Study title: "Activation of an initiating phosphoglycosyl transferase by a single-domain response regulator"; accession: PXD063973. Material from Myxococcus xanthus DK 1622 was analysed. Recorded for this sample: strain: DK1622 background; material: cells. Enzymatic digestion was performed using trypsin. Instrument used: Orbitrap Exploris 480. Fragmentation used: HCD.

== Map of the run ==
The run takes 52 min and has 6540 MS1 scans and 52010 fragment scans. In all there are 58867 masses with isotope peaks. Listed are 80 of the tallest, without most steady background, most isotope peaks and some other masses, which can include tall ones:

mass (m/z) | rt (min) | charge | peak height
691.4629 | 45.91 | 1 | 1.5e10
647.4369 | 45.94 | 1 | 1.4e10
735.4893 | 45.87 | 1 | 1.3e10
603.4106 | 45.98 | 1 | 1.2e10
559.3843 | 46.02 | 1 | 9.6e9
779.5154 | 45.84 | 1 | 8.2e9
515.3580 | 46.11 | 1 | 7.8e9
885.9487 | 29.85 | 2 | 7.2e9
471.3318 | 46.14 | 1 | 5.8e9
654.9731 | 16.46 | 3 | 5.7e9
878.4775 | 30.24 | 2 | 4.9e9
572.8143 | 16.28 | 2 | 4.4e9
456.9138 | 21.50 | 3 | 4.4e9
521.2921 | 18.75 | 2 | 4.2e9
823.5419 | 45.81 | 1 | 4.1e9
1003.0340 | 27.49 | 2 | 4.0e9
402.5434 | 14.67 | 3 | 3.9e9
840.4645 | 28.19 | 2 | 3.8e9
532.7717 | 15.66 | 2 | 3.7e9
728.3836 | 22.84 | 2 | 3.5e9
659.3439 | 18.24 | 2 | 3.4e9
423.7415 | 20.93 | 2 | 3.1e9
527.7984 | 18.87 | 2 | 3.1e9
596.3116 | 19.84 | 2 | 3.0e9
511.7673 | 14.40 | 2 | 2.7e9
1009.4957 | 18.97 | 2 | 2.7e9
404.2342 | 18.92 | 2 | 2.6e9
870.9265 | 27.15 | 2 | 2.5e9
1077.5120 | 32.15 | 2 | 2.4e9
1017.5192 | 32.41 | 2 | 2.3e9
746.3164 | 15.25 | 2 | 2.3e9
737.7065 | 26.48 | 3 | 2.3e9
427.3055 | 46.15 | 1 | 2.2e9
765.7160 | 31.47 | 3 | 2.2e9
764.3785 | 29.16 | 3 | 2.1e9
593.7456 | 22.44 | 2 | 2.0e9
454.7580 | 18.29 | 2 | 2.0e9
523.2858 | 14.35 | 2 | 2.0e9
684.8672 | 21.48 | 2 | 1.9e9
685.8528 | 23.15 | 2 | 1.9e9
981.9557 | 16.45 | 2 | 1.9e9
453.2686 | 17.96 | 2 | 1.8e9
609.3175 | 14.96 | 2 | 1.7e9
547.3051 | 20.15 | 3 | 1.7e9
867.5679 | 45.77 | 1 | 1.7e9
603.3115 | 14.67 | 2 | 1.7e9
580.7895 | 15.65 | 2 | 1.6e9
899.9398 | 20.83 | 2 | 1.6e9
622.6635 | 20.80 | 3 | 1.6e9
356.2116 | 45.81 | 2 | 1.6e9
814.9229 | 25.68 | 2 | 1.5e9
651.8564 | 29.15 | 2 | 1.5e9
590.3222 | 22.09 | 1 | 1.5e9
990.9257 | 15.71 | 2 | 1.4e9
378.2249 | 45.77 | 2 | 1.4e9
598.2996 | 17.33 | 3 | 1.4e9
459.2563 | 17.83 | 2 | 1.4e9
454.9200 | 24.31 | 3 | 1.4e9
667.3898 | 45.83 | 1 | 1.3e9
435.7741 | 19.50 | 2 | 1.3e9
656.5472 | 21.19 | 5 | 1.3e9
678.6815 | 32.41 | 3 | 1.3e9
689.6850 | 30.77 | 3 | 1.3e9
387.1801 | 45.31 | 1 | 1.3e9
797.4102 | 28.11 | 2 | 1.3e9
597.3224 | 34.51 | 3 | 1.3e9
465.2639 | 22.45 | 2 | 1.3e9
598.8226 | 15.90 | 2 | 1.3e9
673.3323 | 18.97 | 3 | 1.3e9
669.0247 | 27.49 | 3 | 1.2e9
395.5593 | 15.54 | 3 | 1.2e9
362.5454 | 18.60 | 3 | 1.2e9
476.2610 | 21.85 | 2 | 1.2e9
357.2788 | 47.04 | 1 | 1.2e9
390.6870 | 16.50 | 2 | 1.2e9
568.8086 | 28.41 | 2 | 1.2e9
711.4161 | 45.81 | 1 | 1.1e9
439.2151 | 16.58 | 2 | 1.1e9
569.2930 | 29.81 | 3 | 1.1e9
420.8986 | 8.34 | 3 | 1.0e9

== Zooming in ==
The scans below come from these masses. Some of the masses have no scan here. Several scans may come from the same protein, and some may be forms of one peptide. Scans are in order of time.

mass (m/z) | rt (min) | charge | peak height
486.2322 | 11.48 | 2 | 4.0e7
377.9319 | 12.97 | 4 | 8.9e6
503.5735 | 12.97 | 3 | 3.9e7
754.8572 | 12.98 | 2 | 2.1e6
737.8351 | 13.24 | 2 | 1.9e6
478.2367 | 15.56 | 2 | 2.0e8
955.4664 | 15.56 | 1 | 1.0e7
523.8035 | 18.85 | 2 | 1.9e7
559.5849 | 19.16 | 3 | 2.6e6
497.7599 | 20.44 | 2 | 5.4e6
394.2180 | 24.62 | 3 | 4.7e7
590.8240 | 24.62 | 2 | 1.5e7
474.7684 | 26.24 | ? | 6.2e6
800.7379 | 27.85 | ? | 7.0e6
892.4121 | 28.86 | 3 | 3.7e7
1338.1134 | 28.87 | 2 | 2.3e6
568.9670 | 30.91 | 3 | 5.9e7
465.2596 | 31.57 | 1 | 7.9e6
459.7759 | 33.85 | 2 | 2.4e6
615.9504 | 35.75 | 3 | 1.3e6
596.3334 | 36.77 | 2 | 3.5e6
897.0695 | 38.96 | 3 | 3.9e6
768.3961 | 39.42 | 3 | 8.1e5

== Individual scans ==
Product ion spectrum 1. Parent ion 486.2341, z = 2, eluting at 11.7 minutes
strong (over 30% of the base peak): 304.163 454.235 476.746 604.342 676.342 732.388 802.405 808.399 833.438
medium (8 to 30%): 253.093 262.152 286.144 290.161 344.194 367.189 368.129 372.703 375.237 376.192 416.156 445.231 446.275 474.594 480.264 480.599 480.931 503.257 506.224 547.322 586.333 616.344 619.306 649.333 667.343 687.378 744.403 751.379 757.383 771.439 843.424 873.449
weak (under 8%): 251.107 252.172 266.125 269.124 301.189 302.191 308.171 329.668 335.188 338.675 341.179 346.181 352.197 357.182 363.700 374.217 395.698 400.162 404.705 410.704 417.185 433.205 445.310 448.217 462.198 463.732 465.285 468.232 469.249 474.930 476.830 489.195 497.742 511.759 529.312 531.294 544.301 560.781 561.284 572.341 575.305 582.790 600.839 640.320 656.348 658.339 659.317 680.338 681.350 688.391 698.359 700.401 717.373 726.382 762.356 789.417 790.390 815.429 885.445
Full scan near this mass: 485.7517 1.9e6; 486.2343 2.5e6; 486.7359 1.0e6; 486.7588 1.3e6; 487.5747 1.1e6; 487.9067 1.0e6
Sequence: YGM[Oxidation]GTAISR (confidence 99%)
From: Pyruvate dehydrogenase E1 component subunit alpha (pdhA, Q1D8Y8)
Peak labels: 262.15: y2, 375.24: y3, 446.28: y4, 547.32: y5, 604.34: y6, 751.38: y7, 376.19: y7^2+, 808.40: y8, 404.71: y8^2+, 368.13: b3, 529.31: y5-18, 586.33: y6-18, 687.38: y7-64, 344.19: y7-64^2+, 367.19: y7-18^2+, 744.40: y8-64, 790.39: y8-18, 372.70: y8-64^2+, 395.70: y8-18^2+, 462.20: b5-64, 454.24: p-64^2+
Looks chimeric with: HTLLSDER (2+, m/z 485.75): 304.16: y2, 352.20: b3, 465.29: b4, 506.22: y4, 619.31: y5, 667.34: b6, 732.39: y6, 833.44: y7

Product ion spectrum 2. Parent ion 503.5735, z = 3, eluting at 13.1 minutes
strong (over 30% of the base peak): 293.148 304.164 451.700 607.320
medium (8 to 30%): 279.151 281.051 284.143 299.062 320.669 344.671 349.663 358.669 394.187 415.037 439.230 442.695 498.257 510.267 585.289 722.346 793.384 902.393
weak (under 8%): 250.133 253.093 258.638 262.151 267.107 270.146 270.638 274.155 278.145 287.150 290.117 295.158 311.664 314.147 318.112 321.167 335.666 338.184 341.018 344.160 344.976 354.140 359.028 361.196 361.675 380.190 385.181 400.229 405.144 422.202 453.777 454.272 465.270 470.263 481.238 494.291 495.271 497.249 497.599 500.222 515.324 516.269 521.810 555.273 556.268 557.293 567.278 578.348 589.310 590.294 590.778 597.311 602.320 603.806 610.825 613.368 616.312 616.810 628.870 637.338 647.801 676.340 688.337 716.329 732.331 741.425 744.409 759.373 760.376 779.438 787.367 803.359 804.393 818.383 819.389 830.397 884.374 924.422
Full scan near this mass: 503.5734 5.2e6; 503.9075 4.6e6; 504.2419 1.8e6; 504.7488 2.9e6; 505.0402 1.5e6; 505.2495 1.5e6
Sequence: FRGHSMADPATYR (confidence 99%)
From: Pyruvate dehydrogenase E1 component subunit alpha (pdhA, Q1D8Y8)
Peak labels: 338.18: y2, 439.23: y3, 510.27: y4, 607.32: y5, 304.16: y5^2+, 722.35: y6, 361.68: y6^2+, 793.38: y7, 924.42: y8, 361.20: b3, 498.26: b4, 585.29: b5, 293.15: b5^2+, 716.33: b6, 358.67: b6^2+, 787.37: b7, 394.19: b7^2+, 902.39: b8, 451.70: b8^2+, 500.22: b9^2+, 422.20: y3-17, 589.31: y5-18, 590.29: y5-17, 295.16: y5-18^2+, 287.15: b2-17, 567.28: b5-18, 284.14: b5-18^2+, 349.66: b6-18^2+, 385.18: b7-18^2+, 442.70: b8-18^2+, 470.26: a4, 557.29: a5, 688.34: a6, 759.37: a7, 270.15: internal-PAT, 290.12: internal-SMA, 318.11: internal-MAD, 405.14: internal-SMAD

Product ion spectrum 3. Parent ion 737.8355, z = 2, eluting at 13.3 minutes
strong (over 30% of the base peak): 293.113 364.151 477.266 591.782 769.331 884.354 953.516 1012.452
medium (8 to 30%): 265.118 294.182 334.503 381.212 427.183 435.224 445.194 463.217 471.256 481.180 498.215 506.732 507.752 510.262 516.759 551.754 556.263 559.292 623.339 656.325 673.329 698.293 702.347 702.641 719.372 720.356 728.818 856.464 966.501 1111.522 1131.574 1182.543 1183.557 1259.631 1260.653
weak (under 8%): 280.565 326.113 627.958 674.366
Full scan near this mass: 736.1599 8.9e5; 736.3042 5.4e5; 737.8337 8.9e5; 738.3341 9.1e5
Sequence: YEAVKDAAEYC[Carbamidomethyl]R (confidence 99%)
From: Pyruvate dehydrogenase E1 component subunit alpha (pdhA, Q1D8Y8)
Peak labels: 498.22: y3, 698.29: y5, 769.33: y6, 884.35: y7, 1012.45: y8, 506.73: y8^2+, 1111.52: y9, 556.26: y9^2+, 591.78: y10^2+, 293.11: b2, 364.15: b3, 463.22: b4, 265.12: a2, 435.22: a4

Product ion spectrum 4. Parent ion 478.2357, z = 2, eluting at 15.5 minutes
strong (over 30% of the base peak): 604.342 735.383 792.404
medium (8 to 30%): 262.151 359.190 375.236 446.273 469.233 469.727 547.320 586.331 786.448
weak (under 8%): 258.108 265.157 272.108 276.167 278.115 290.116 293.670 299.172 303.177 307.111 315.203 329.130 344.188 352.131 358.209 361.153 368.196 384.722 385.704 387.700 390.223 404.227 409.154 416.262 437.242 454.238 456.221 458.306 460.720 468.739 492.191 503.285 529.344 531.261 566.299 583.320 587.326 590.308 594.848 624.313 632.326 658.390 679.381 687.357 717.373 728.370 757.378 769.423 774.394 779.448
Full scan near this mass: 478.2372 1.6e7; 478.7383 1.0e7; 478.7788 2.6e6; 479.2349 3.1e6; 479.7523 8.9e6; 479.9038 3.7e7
Relative to scan 1, this peptide measures about 16.00 Da lighter. Shared peaks include that scan's y2, y3, y4, y5 and y6. Shifted by that mass, divided by the ion's charge: scan 1's b3 to 352.13, y7 to 735.38, y7^2+ to 368.20, y8 to 792.40.
Sequence: YGMGTAISR (confidence 99%)
From: Pyruvate dehydrogenase E1 component subunit alpha (pdhA, Q1D8Y8)
Peak labels: 262.15: y2, 375.24: y3, 446.27: y4, 547.32: y5, 604.34: y6, 735.38: y7, 368.20: y7^2+, 792.40: y8, 352.13: b3, 409.15: b4, 358.21: y3-17, 265.16: y5-18^2+, 586.33: y6-18, 293.67: y6-18^2+, 717.37: y7-18, 359.19: y7-18^2+, 774.39: y8-18, 387.70: y8-18^2+, 492.19: b5-18, 469.23: p-18^2+, 469.73: p-17^2+, 272.11: internal-MGT-18, 290.12: internal-MGT, 361.15: internal-MGTA

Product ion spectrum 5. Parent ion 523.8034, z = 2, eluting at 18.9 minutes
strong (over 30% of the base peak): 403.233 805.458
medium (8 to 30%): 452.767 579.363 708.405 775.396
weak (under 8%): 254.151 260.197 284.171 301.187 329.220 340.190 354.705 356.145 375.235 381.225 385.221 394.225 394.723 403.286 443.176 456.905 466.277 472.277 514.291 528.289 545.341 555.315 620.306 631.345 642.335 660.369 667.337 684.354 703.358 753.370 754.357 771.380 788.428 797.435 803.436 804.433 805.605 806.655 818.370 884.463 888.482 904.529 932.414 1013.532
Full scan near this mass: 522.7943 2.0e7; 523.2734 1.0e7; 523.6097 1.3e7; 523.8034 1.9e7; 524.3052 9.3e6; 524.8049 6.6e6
Sequence: AAVPEIYKR (confidence 99%)
From: Pyruvate dehydrogenase E1 component subunit alpha (pdhA, Q1D8Y8)
Peak labels: 466.28: y3, 579.36: y4, 708.41: y5, 354.71: y5^2+, 805.46: y6, 403.23: y6^2+, 904.53: y7, 452.77: y7^2+, 788.43: y6-17, 394.23: y6-18^2+, 394.72: y6-17^2+, 340.19: internal-PEI, 631.35: internal-PEIYK

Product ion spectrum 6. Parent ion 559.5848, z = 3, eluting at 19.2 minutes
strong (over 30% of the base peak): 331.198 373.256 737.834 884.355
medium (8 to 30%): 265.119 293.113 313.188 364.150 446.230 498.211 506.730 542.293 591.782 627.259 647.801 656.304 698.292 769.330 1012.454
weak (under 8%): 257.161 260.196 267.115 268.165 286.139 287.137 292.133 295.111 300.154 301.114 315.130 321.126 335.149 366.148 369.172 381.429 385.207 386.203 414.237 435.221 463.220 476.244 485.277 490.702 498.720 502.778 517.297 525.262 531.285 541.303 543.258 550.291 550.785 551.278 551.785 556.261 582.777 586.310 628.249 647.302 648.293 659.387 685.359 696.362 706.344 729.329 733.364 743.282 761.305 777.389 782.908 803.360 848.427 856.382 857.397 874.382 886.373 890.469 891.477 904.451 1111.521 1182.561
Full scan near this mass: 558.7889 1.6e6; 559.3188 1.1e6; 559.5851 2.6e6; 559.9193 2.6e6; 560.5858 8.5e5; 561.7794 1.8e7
Against scan 3, this peptide measures about 202.08 Da heavier. The peaks in common include scan 3's y5, y6, y7, y8, y8^2+, y9, y9^2+ and y10^2+.
Sequence: AMYEAVKDAAEYC[Carbamidomethyl]R (confidence 99%)
From: Pyruvate dehydrogenase E1 component subunit alpha (pdhA, Q1D8Y8)
Peak labels: 335.15: y2, 498.21: y3, 627.26: y4, 698.29: y5, 769.33: y6, 884.36: y7, 1012.45: y8, 506.73: y8^2+, 1111.52: y9, 556.26: y9^2+, 1182.56: y10, 591.78: y10^2+, 656.30: y11^2+, 737.83: y12^2+, 803.36: y13^2+, 366.15: b3, 582.78: y10-18^2+, 647.30: y11-18^2+, 729.33: y12-17^2+, 265.12: internal-YE-28, 267.12: internal-MY-28, 293.11: internal-YE, 295.11: internal-MY, 300.15: internal-EAV, 364.15: internal-YEA, 386.20: internal-KDAA, 414.24: internal-AVKD, 463.22: internal-YEAV, 647.80: y11-18^2+ M+1

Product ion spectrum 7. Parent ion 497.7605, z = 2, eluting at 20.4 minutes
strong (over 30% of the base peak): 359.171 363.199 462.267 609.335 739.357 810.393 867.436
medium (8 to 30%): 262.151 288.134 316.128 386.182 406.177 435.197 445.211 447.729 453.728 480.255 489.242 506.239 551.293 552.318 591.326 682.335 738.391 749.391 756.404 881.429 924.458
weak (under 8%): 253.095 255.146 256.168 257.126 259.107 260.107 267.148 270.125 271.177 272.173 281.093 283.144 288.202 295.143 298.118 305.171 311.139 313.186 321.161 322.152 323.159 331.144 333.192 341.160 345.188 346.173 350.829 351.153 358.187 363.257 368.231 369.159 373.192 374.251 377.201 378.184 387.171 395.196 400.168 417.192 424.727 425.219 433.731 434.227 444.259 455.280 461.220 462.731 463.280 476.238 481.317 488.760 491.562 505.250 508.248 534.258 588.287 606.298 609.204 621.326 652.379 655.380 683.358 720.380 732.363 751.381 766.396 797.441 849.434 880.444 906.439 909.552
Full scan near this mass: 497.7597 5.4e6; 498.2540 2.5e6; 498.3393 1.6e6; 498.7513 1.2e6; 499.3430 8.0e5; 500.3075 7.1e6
Sequence: LAAGMAFASR (confidence 99%)
From: Pyruvate dehydrogenase E1 component subunit alpha (pdhA, Q1D8Y8)
Peak labels: 262.15: y2, 333.19: y3, 480.26: y4, 551.29: y5, 682.34: y6, 739.36: y7, 810.39: y8, 881.43: y9, 256.17: b3, 313.19: b4, 267.15: y5-18^2+, 488.76: p-18^2+, 489.24: p-17^2+, 260.11: internal-AGM, 331.14: internal-AAGM

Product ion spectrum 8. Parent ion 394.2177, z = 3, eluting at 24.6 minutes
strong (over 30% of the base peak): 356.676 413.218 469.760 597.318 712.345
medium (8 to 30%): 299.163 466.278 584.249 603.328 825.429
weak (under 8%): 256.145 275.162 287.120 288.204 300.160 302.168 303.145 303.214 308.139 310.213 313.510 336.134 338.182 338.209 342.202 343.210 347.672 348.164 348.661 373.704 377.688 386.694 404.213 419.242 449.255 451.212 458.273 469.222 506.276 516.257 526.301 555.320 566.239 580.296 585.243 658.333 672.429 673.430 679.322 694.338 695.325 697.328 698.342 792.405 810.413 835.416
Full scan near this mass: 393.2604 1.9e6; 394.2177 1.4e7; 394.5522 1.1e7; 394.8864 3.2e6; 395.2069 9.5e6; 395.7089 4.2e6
Sequence: ELLLDMYRK (confidence 99%)
From: Pyruvate dehydrogenase E1 component subunit alpha (pdhA, Q1D8Y8)
Peak labels: 303.21: y2, 466.28: y3, 597.32: y4, 299.16: y4^2+, 712.35: y5, 356.68: y5^2+, 825.43: y6, 413.22: y6^2+, 469.76: y7^2+, 313.51: y7^3+, 526.30: y8^2+, 449.26: y3-17, 580.30: y4-17, 694.34: y5-18, 695.33: y5-17, 347.67: y5-18^2+, 348.16: y5-17^2+, 404.21: y6-18^2+, 338.21: b3-18, 342.20: internal-LLD, 451.21: internal-MYR, 566.24: internal-DMYR

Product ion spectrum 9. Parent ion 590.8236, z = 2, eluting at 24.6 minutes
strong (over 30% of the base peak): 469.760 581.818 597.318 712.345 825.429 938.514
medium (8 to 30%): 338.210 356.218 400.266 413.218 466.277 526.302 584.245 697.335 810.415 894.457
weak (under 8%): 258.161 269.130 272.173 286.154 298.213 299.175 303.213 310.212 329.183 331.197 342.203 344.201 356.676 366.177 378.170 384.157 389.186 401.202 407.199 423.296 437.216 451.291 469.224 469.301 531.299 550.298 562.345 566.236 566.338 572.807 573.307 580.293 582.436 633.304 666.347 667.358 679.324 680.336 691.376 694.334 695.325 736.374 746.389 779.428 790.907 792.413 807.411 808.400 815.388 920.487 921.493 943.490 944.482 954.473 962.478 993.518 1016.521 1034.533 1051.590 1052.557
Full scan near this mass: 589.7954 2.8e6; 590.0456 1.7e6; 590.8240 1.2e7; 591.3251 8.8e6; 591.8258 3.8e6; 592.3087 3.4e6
Same neutral mass as scan 8, in a different charge state and at about the same time. Shared peaks include that scan's y3, y4, y5, y5^2+, y6, y6^2+, y7^2+ and y8^2+.
Sequence: ELLLDMYRK (confidence 99%)
From: Pyruvate dehydrogenase E1 component subunit alpha (pdhA, Q1D8Y8)
Peak labels: 303.21: y2, 466.28: y3, 597.32: y4, 712.35: y5, 356.68: y5^2+, 825.43: y6, 413.22: y6^2+, 938.51: y7, 469.76: y7^2+, 1051.59: y8, 526.30: y8^2+, 356.22: b3, 469.30: b4, 1034.53: b8, 580.29: y4-17, 694.33: y5-18, 695.33: y5-17, 807.41: y6-18, 808.40: y6-17, 921.49: y7-17, 338.21: b3-18, 451.29: b4-18, 1016.52: b8-18, 581.82: p-18^2+, 342.20: internal-LLD, 566.24: internal-DMYR
Looks chimeric with: DLHALGQFDGTALYEHADPRK (4+, m/z 589.29): 366.18: b3, 400.27: y3, 437.22: b4, 550.30: b5

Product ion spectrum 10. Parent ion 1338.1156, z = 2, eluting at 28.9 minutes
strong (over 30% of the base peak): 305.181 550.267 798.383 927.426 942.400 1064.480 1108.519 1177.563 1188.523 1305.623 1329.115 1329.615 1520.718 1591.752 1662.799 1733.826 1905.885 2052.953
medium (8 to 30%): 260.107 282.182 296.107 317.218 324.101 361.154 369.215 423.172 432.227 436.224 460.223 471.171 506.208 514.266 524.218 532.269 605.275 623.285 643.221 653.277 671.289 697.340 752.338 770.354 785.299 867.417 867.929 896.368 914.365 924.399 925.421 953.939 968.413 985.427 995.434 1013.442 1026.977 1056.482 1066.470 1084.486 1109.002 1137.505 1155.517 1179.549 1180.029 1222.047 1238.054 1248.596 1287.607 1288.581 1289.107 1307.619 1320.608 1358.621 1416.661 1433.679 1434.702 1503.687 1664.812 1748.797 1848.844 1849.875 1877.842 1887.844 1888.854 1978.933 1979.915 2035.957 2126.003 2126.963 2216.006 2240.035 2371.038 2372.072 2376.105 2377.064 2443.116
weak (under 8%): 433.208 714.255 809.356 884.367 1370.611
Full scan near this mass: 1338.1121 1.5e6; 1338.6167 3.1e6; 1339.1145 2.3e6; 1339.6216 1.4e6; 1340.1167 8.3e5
Sequence: VTVC[Carbamidomethyl]YFGDAAASQGALHETFNMASK (confidence 99%)
From: Pyruvate dehydrogenase E1 component subunit alpha (pdhA, Q1D8Y8)
Peak labels: 305.18: y3, 436.22: y4, 550.27: y5, 697.34: y6, 798.38: y7, 927.43: y8, 1064.48: y9, 1177.56: y10, 1248.60: y11, 1305.62: y12, 1433.68: y13, 1520.72: y14, 1591.75: y15, 1662.80: y16, 1733.83: y17, 867.42: y17^2+, 1848.84: y18, 1905.89: y19, 2052.95: y20, 1026.98: y20^2+, 2216.01: y21, 1108.52: y21^2+, 1188.52: y22^2+, 1238.05: y23^2+, 1288.58: y24^2+, 460.22: b4, 623.29: b5, 770.35: b6, 942.40: b8, 1013.44: b9, 1084.49: b10, 1155.52: b11, 1370.61: b13, 1748.80: b17, 1877.84: b18, 2126.00: b20, 2240.04: b21, 2371.04: b22, 1287.61: y12-18, 1416.66: y13-17, 1503.69: y14-17, 1887.84: y19-18, 1888.85: y19-17, 1180.03: y22-17^2+, 282.18: b3-18, 605.28: b5-18, 752.34: b6-18, 809.36: b7-18, 924.40: b8-18, 995.43: b9-18, 1066.47: b10-18, 1137.51: b11-18, 432.23: a4, 1056.48: a10, 1329.12: p-18^2+, 1329.62: p-17^2+, 260.11: internal-VC[Carbamidomethyl], 296.11: internal-C[Carbamidomethyl]Y-28, 324.10: internal-C[Carbamidomethyl]Y, 361.15: internal-TVC[Carbamidomethyl], 423.17: internal-VC[Carbamidomethyl]Y, 471.17: internal-C[Carbamidomethyl]YF, 524.22: internal-TVC[Carbamidomethyl]Y

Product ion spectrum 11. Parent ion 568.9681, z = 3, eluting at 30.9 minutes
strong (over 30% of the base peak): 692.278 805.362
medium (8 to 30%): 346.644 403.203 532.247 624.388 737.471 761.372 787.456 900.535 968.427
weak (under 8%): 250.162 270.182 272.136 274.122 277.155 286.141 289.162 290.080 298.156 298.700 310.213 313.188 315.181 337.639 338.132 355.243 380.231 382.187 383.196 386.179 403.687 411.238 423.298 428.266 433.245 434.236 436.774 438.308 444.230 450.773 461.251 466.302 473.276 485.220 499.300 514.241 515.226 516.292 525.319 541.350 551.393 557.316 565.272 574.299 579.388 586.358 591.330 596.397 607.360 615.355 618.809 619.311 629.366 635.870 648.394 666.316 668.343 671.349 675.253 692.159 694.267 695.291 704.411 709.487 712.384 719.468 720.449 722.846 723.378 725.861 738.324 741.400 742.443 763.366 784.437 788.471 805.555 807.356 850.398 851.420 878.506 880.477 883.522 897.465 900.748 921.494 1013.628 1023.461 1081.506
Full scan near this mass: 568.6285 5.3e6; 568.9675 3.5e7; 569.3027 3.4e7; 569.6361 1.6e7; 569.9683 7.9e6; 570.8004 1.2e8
Sequence: WKLPVIYIC[Carbamidomethyl]ENNR (confidence 99%)
From: Pyruvate dehydrogenase E1 component subunit alpha (pdhA, Q1D8Y8)
Peak labels: 289.16: y2, 403.20: y3, 532.25: y4, 692.28: y5, 346.64: y5^2+, 805.36: y6, 968.43: y7, 1081.51: y8, 315.18: b2, 428.27: b3, 525.32: b4, 624.39: b5, 737.47: b6, 900.54: b7, 450.77: b7^2+, 1013.63: b8, 272.14: y2-17, 386.18: y3-17, 514.24: y4-18, 515.23: y4-17, 675.25: y5-17, 337.64: y5-18^2+, 338.13: y5-17^2+, 298.16: b2-17, 411.24: b3-17, 607.36: b5-17, 720.45: b6-17, 274.12: internal-IC[Carbamidomethyl], 277.16: internal-IY, 290.08: internal-C[Carbamidomethyl]E, 310.21: internal-LPV, 423.30: internal-LPVI, 438.31: internal-KLPV, 473.28: internal-PVIY, 586.36: internal-PVIYI
Looks chimeric with: ALADVWEHLGDPVQR (3+, m/z 569.29): 499.30: y4, 671.35: y6, 784.44: y7, 921.49: y8

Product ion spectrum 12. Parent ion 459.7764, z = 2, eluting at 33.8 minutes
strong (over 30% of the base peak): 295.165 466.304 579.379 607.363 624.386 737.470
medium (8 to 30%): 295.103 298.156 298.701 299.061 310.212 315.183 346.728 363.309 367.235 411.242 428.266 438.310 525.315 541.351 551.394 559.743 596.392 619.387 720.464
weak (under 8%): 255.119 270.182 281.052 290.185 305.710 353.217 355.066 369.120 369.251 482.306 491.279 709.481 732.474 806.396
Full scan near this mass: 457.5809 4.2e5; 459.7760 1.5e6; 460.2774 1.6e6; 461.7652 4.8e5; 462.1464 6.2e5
Compared with scan 11, this peptide measures about 786.34 Da lighter. Recurring here: scan 11's b2, b3, b4, b5 and b6. Moved by the same mass: scan 11's y8 to 295.17 (y2 here).
Sequence: WKLPVIY (confidence 98%)
From: Pyruvate dehydrogenase E1 component subunit alpha (pdhA, Q1D8Y8)
Peak labels: 295.17: y2, 491.28: y4, 732.47: y6, 315.18: b2, 428.27: b3, 525.32: b4, 624.39: b5, 737.47: b6, 298.16: b2-17, 411.24: b3-17, 607.36: b5-17, 596.39: a5, 310.21: internal-LPV, 438.31: internal-KLPV

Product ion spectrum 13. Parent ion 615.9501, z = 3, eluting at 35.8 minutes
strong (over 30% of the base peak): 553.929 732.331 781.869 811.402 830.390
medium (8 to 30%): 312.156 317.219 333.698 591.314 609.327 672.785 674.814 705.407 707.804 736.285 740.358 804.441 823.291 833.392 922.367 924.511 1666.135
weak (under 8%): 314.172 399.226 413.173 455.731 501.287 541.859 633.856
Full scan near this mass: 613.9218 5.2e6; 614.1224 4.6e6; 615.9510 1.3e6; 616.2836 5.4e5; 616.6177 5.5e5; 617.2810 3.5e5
Sequence: GEPVDGMDVLAMYEAVK, carrying a sodium ion in place of a proton (+21.982 Da) at an undetermined site (confidence 90%)
From: Pyruvate dehydrogenase E1 component subunit alpha (pdhA, Q1D8Y8)
Peak labels: 317.22: y3, 609.33: y5, 740.36: y6, 811.40: y7, 674.81: y12^2+, 732.33: y13^2+, 781.87: y14^2+, 830.39: y15^2+, 553.93: y15^3+, 823.29: b8, 922.37: b9, 591.31: y5-18, 312.16: internal-PVD

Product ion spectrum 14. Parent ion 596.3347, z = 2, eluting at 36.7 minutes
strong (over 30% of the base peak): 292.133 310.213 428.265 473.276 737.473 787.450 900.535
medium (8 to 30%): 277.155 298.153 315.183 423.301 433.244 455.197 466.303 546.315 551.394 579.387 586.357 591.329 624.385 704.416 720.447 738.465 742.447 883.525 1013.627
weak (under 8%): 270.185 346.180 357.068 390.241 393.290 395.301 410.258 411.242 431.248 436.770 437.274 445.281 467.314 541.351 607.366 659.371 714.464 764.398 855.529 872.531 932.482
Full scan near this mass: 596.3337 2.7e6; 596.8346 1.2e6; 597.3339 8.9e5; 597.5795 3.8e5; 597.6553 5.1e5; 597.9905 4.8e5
Relative to scan 12, this peptide measures about 273.12 Da heavier. Recurring here: scan 12's b2, b3, b5 and b6. Shifted by that mass: that scan's y4 to 764.40 (y6 here).
Sequence: WKLPVIYIC[Carbamidomethyl] (confidence 99%)
From: Pyruvate dehydrogenase E1 component subunit alpha (pdhA, Q1D8Y8)
Peak labels: 292.13: y2, 455.20: y3, 764.40: y6, 315.18: b2, 428.27: b3, 624.39: b5, 737.47: b6, 900.54: b7, 1013.63: b8, 298.15: b2-17, 410.26: b3-18, 411.24: b3-17, 607.37: b5-17, 720.45: b6-17, 277.16: internal-IY, 310.21: internal-LPV, 390.24: internal-IYI, 473.28: internal-PVIY, 586.36: internal-PVIYI

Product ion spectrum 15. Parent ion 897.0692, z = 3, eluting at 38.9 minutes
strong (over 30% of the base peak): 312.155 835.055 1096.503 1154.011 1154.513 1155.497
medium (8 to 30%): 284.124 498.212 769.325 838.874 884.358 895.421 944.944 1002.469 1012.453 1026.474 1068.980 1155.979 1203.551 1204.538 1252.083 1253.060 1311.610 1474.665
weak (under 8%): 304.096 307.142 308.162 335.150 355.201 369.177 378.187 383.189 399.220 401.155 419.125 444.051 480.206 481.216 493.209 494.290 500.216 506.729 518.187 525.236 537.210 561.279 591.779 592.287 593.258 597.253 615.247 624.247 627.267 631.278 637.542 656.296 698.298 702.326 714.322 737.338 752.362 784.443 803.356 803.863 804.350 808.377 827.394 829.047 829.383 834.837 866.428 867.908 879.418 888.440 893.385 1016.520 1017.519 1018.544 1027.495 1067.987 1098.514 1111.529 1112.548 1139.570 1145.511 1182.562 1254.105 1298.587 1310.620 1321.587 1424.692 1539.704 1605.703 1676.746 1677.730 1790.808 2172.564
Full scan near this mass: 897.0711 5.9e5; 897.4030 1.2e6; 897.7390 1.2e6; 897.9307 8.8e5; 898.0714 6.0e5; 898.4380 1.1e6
Compared with scan 6, the neutral mass is about 1012.45 Da heavier. The peaks in common include scan 6's y7, y8, y8^2+, y9, y10, y10^2+, y11^2+ and y13^2+.
Sequence: GEPVDGMDVLAMYEAVKDAAEYC[Carbamidomethyl]R (confidence 99%)
From: Pyruvate dehydrogenase E1 component subunit alpha (pdhA, Q1D8Y8)
Peak labels: 335.15: y2, 627.27: y4, 698.30: y5, 769.33: y6, 884.36: y7, 1012.45: y8, 506.73: y8^2+, 1111.53: y9, 1182.56: y10, 591.78: y10^2+, 1311.61: y11, 656.30: y11^2+, 1474.67: y12, 1605.70: y13, 803.36: y13^2+, 1676.75: y14, 838.87: y14^2+, 895.42: y15^2+, 944.94: y16^2+, 1002.47: y17^2+, 1067.99: y18^2+, 1154.01: y20^2+, 1203.55: y21^2+, 1252.08: y22^2+, 835.06: y22^3+, 284.12: b3, 383.19: b4, 498.21: b5, 1677.73: b16, 1096.50: b21^2+, 1145.51: y20-17^2+, 480.21: b5-18, 355.20: a4, 304.10: internal-DGM, 312.16: internal-PVD, 369.18: internal-PVDG, 419.13: internal-DGMD, 500.22: internal-PVDGM, 615.25: internal-PVDGMD, 803.86: y13^2+ M+1, 1154.51: y20^2+ M+1
Looks chimeric with: AALDNGNIFAALMDAC[Carbamidomethyl]K (2+, m/z 897.93): 307.14: y2, 493.21: y4, 624.25: y5, 737.34: y6, 1026.47: y9, 1310.62: y12, 1539.70: y14

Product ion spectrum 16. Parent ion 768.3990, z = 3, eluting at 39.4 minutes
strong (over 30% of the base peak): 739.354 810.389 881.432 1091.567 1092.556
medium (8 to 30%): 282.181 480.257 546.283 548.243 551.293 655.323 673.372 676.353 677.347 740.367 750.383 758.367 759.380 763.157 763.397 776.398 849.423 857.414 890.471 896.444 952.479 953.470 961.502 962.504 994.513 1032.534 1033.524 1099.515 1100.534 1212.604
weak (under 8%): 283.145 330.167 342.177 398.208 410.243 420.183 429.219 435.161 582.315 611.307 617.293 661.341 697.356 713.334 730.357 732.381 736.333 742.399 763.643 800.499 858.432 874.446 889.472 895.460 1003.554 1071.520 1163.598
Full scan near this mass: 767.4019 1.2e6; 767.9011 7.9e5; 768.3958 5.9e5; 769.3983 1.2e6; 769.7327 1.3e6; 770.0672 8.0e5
Compared with scan 7, this peptide measures about 1308.67 Da heavier. The peaks in common include that scan's y4, y5, y7, y8 and y9.
Sequence: FYGGYGIVGGQIPLAAGMAFASR (confidence 90%)
From: Pyruvate dehydrogenase E1 component subunit alpha (pdhA, Q1D8Y8)
Peak labels: 480.26: y4, 551.29: y5, 739.35: y7, 810.39: y8, 881.43: y9, 994.51: y10, 1091.57: y11, 546.28: y11^2+, 857.41: b8, 1099.52: b11, 1212.60: b12, 283.15: a2, 1071.52: a11, 282.18: internal-PLA, 342.18: internal-VGGQ

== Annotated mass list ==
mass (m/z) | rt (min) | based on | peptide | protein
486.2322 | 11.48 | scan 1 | YGM[Oxidation]GTAISR | pdhA
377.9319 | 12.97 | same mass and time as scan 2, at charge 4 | FRGHSMADPATYR | pdhA
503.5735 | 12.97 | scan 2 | FRGHSMADPATYR | pdhA
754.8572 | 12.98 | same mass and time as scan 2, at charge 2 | FRGHSMADPATYR | pdhA
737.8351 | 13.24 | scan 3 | YEAVKDAAEYC[Carbamidomethyl]R | pdhA
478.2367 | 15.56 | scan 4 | YGMGTAISR | pdhA
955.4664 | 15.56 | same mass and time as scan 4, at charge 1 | YGMGTAISR | pdhA
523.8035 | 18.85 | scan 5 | AAVPEIYKR | pdhA
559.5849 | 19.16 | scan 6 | AMYEAVKDAAEYC[Carbamidomethyl]R | pdhA
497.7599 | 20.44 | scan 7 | LAAGMAFASR | pdhA
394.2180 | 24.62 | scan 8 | ELLLDMYRK | pdhA
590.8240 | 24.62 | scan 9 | ELLLDMYRK | pdhA
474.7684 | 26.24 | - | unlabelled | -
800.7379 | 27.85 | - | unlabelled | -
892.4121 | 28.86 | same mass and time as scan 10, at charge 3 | VTVC[Carbamidomethyl]YFGDAAASQGALHETFNMASK | pdhA
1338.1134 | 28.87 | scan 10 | VTVC[Carbamidomethyl]YFGDAAASQGALHETFNMASK | pdhA
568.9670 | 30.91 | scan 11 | WKLPVIYIC[Carbamidomethyl]ENNR | pdhA
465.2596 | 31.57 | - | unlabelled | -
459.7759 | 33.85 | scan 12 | WKLPVIY | pdhA
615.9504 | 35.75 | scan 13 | GEPVDGMDVLAMYEAVK and a sodium ion in place of a proton (+21.982 Da), position not fixed by the fragments | pdhA
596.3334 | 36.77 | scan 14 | WKLPVIYIC[Carbamidomethyl] | pdhA
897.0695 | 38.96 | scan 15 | GEPVDGMDVLAMYEAVKDAAEYC[Carbamidomethyl]R | pdhA
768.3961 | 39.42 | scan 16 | FYGGYGIVGGQIPLAAGMAFASR | pdhA

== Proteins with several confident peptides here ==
- Scans 1, 2, 3, 4, 5, 6, 7, 8, 9, 10, 11, 12, 13, 14, 15 and 16: 14 peptides of Pyruvate dehydrogenase E1 component subunit alpha (pdhA, Q1D8Y8). These scans cover residues 24-32, 127-149, 156-202, 204-212, 220-243 and 258-270 of its 389 residues.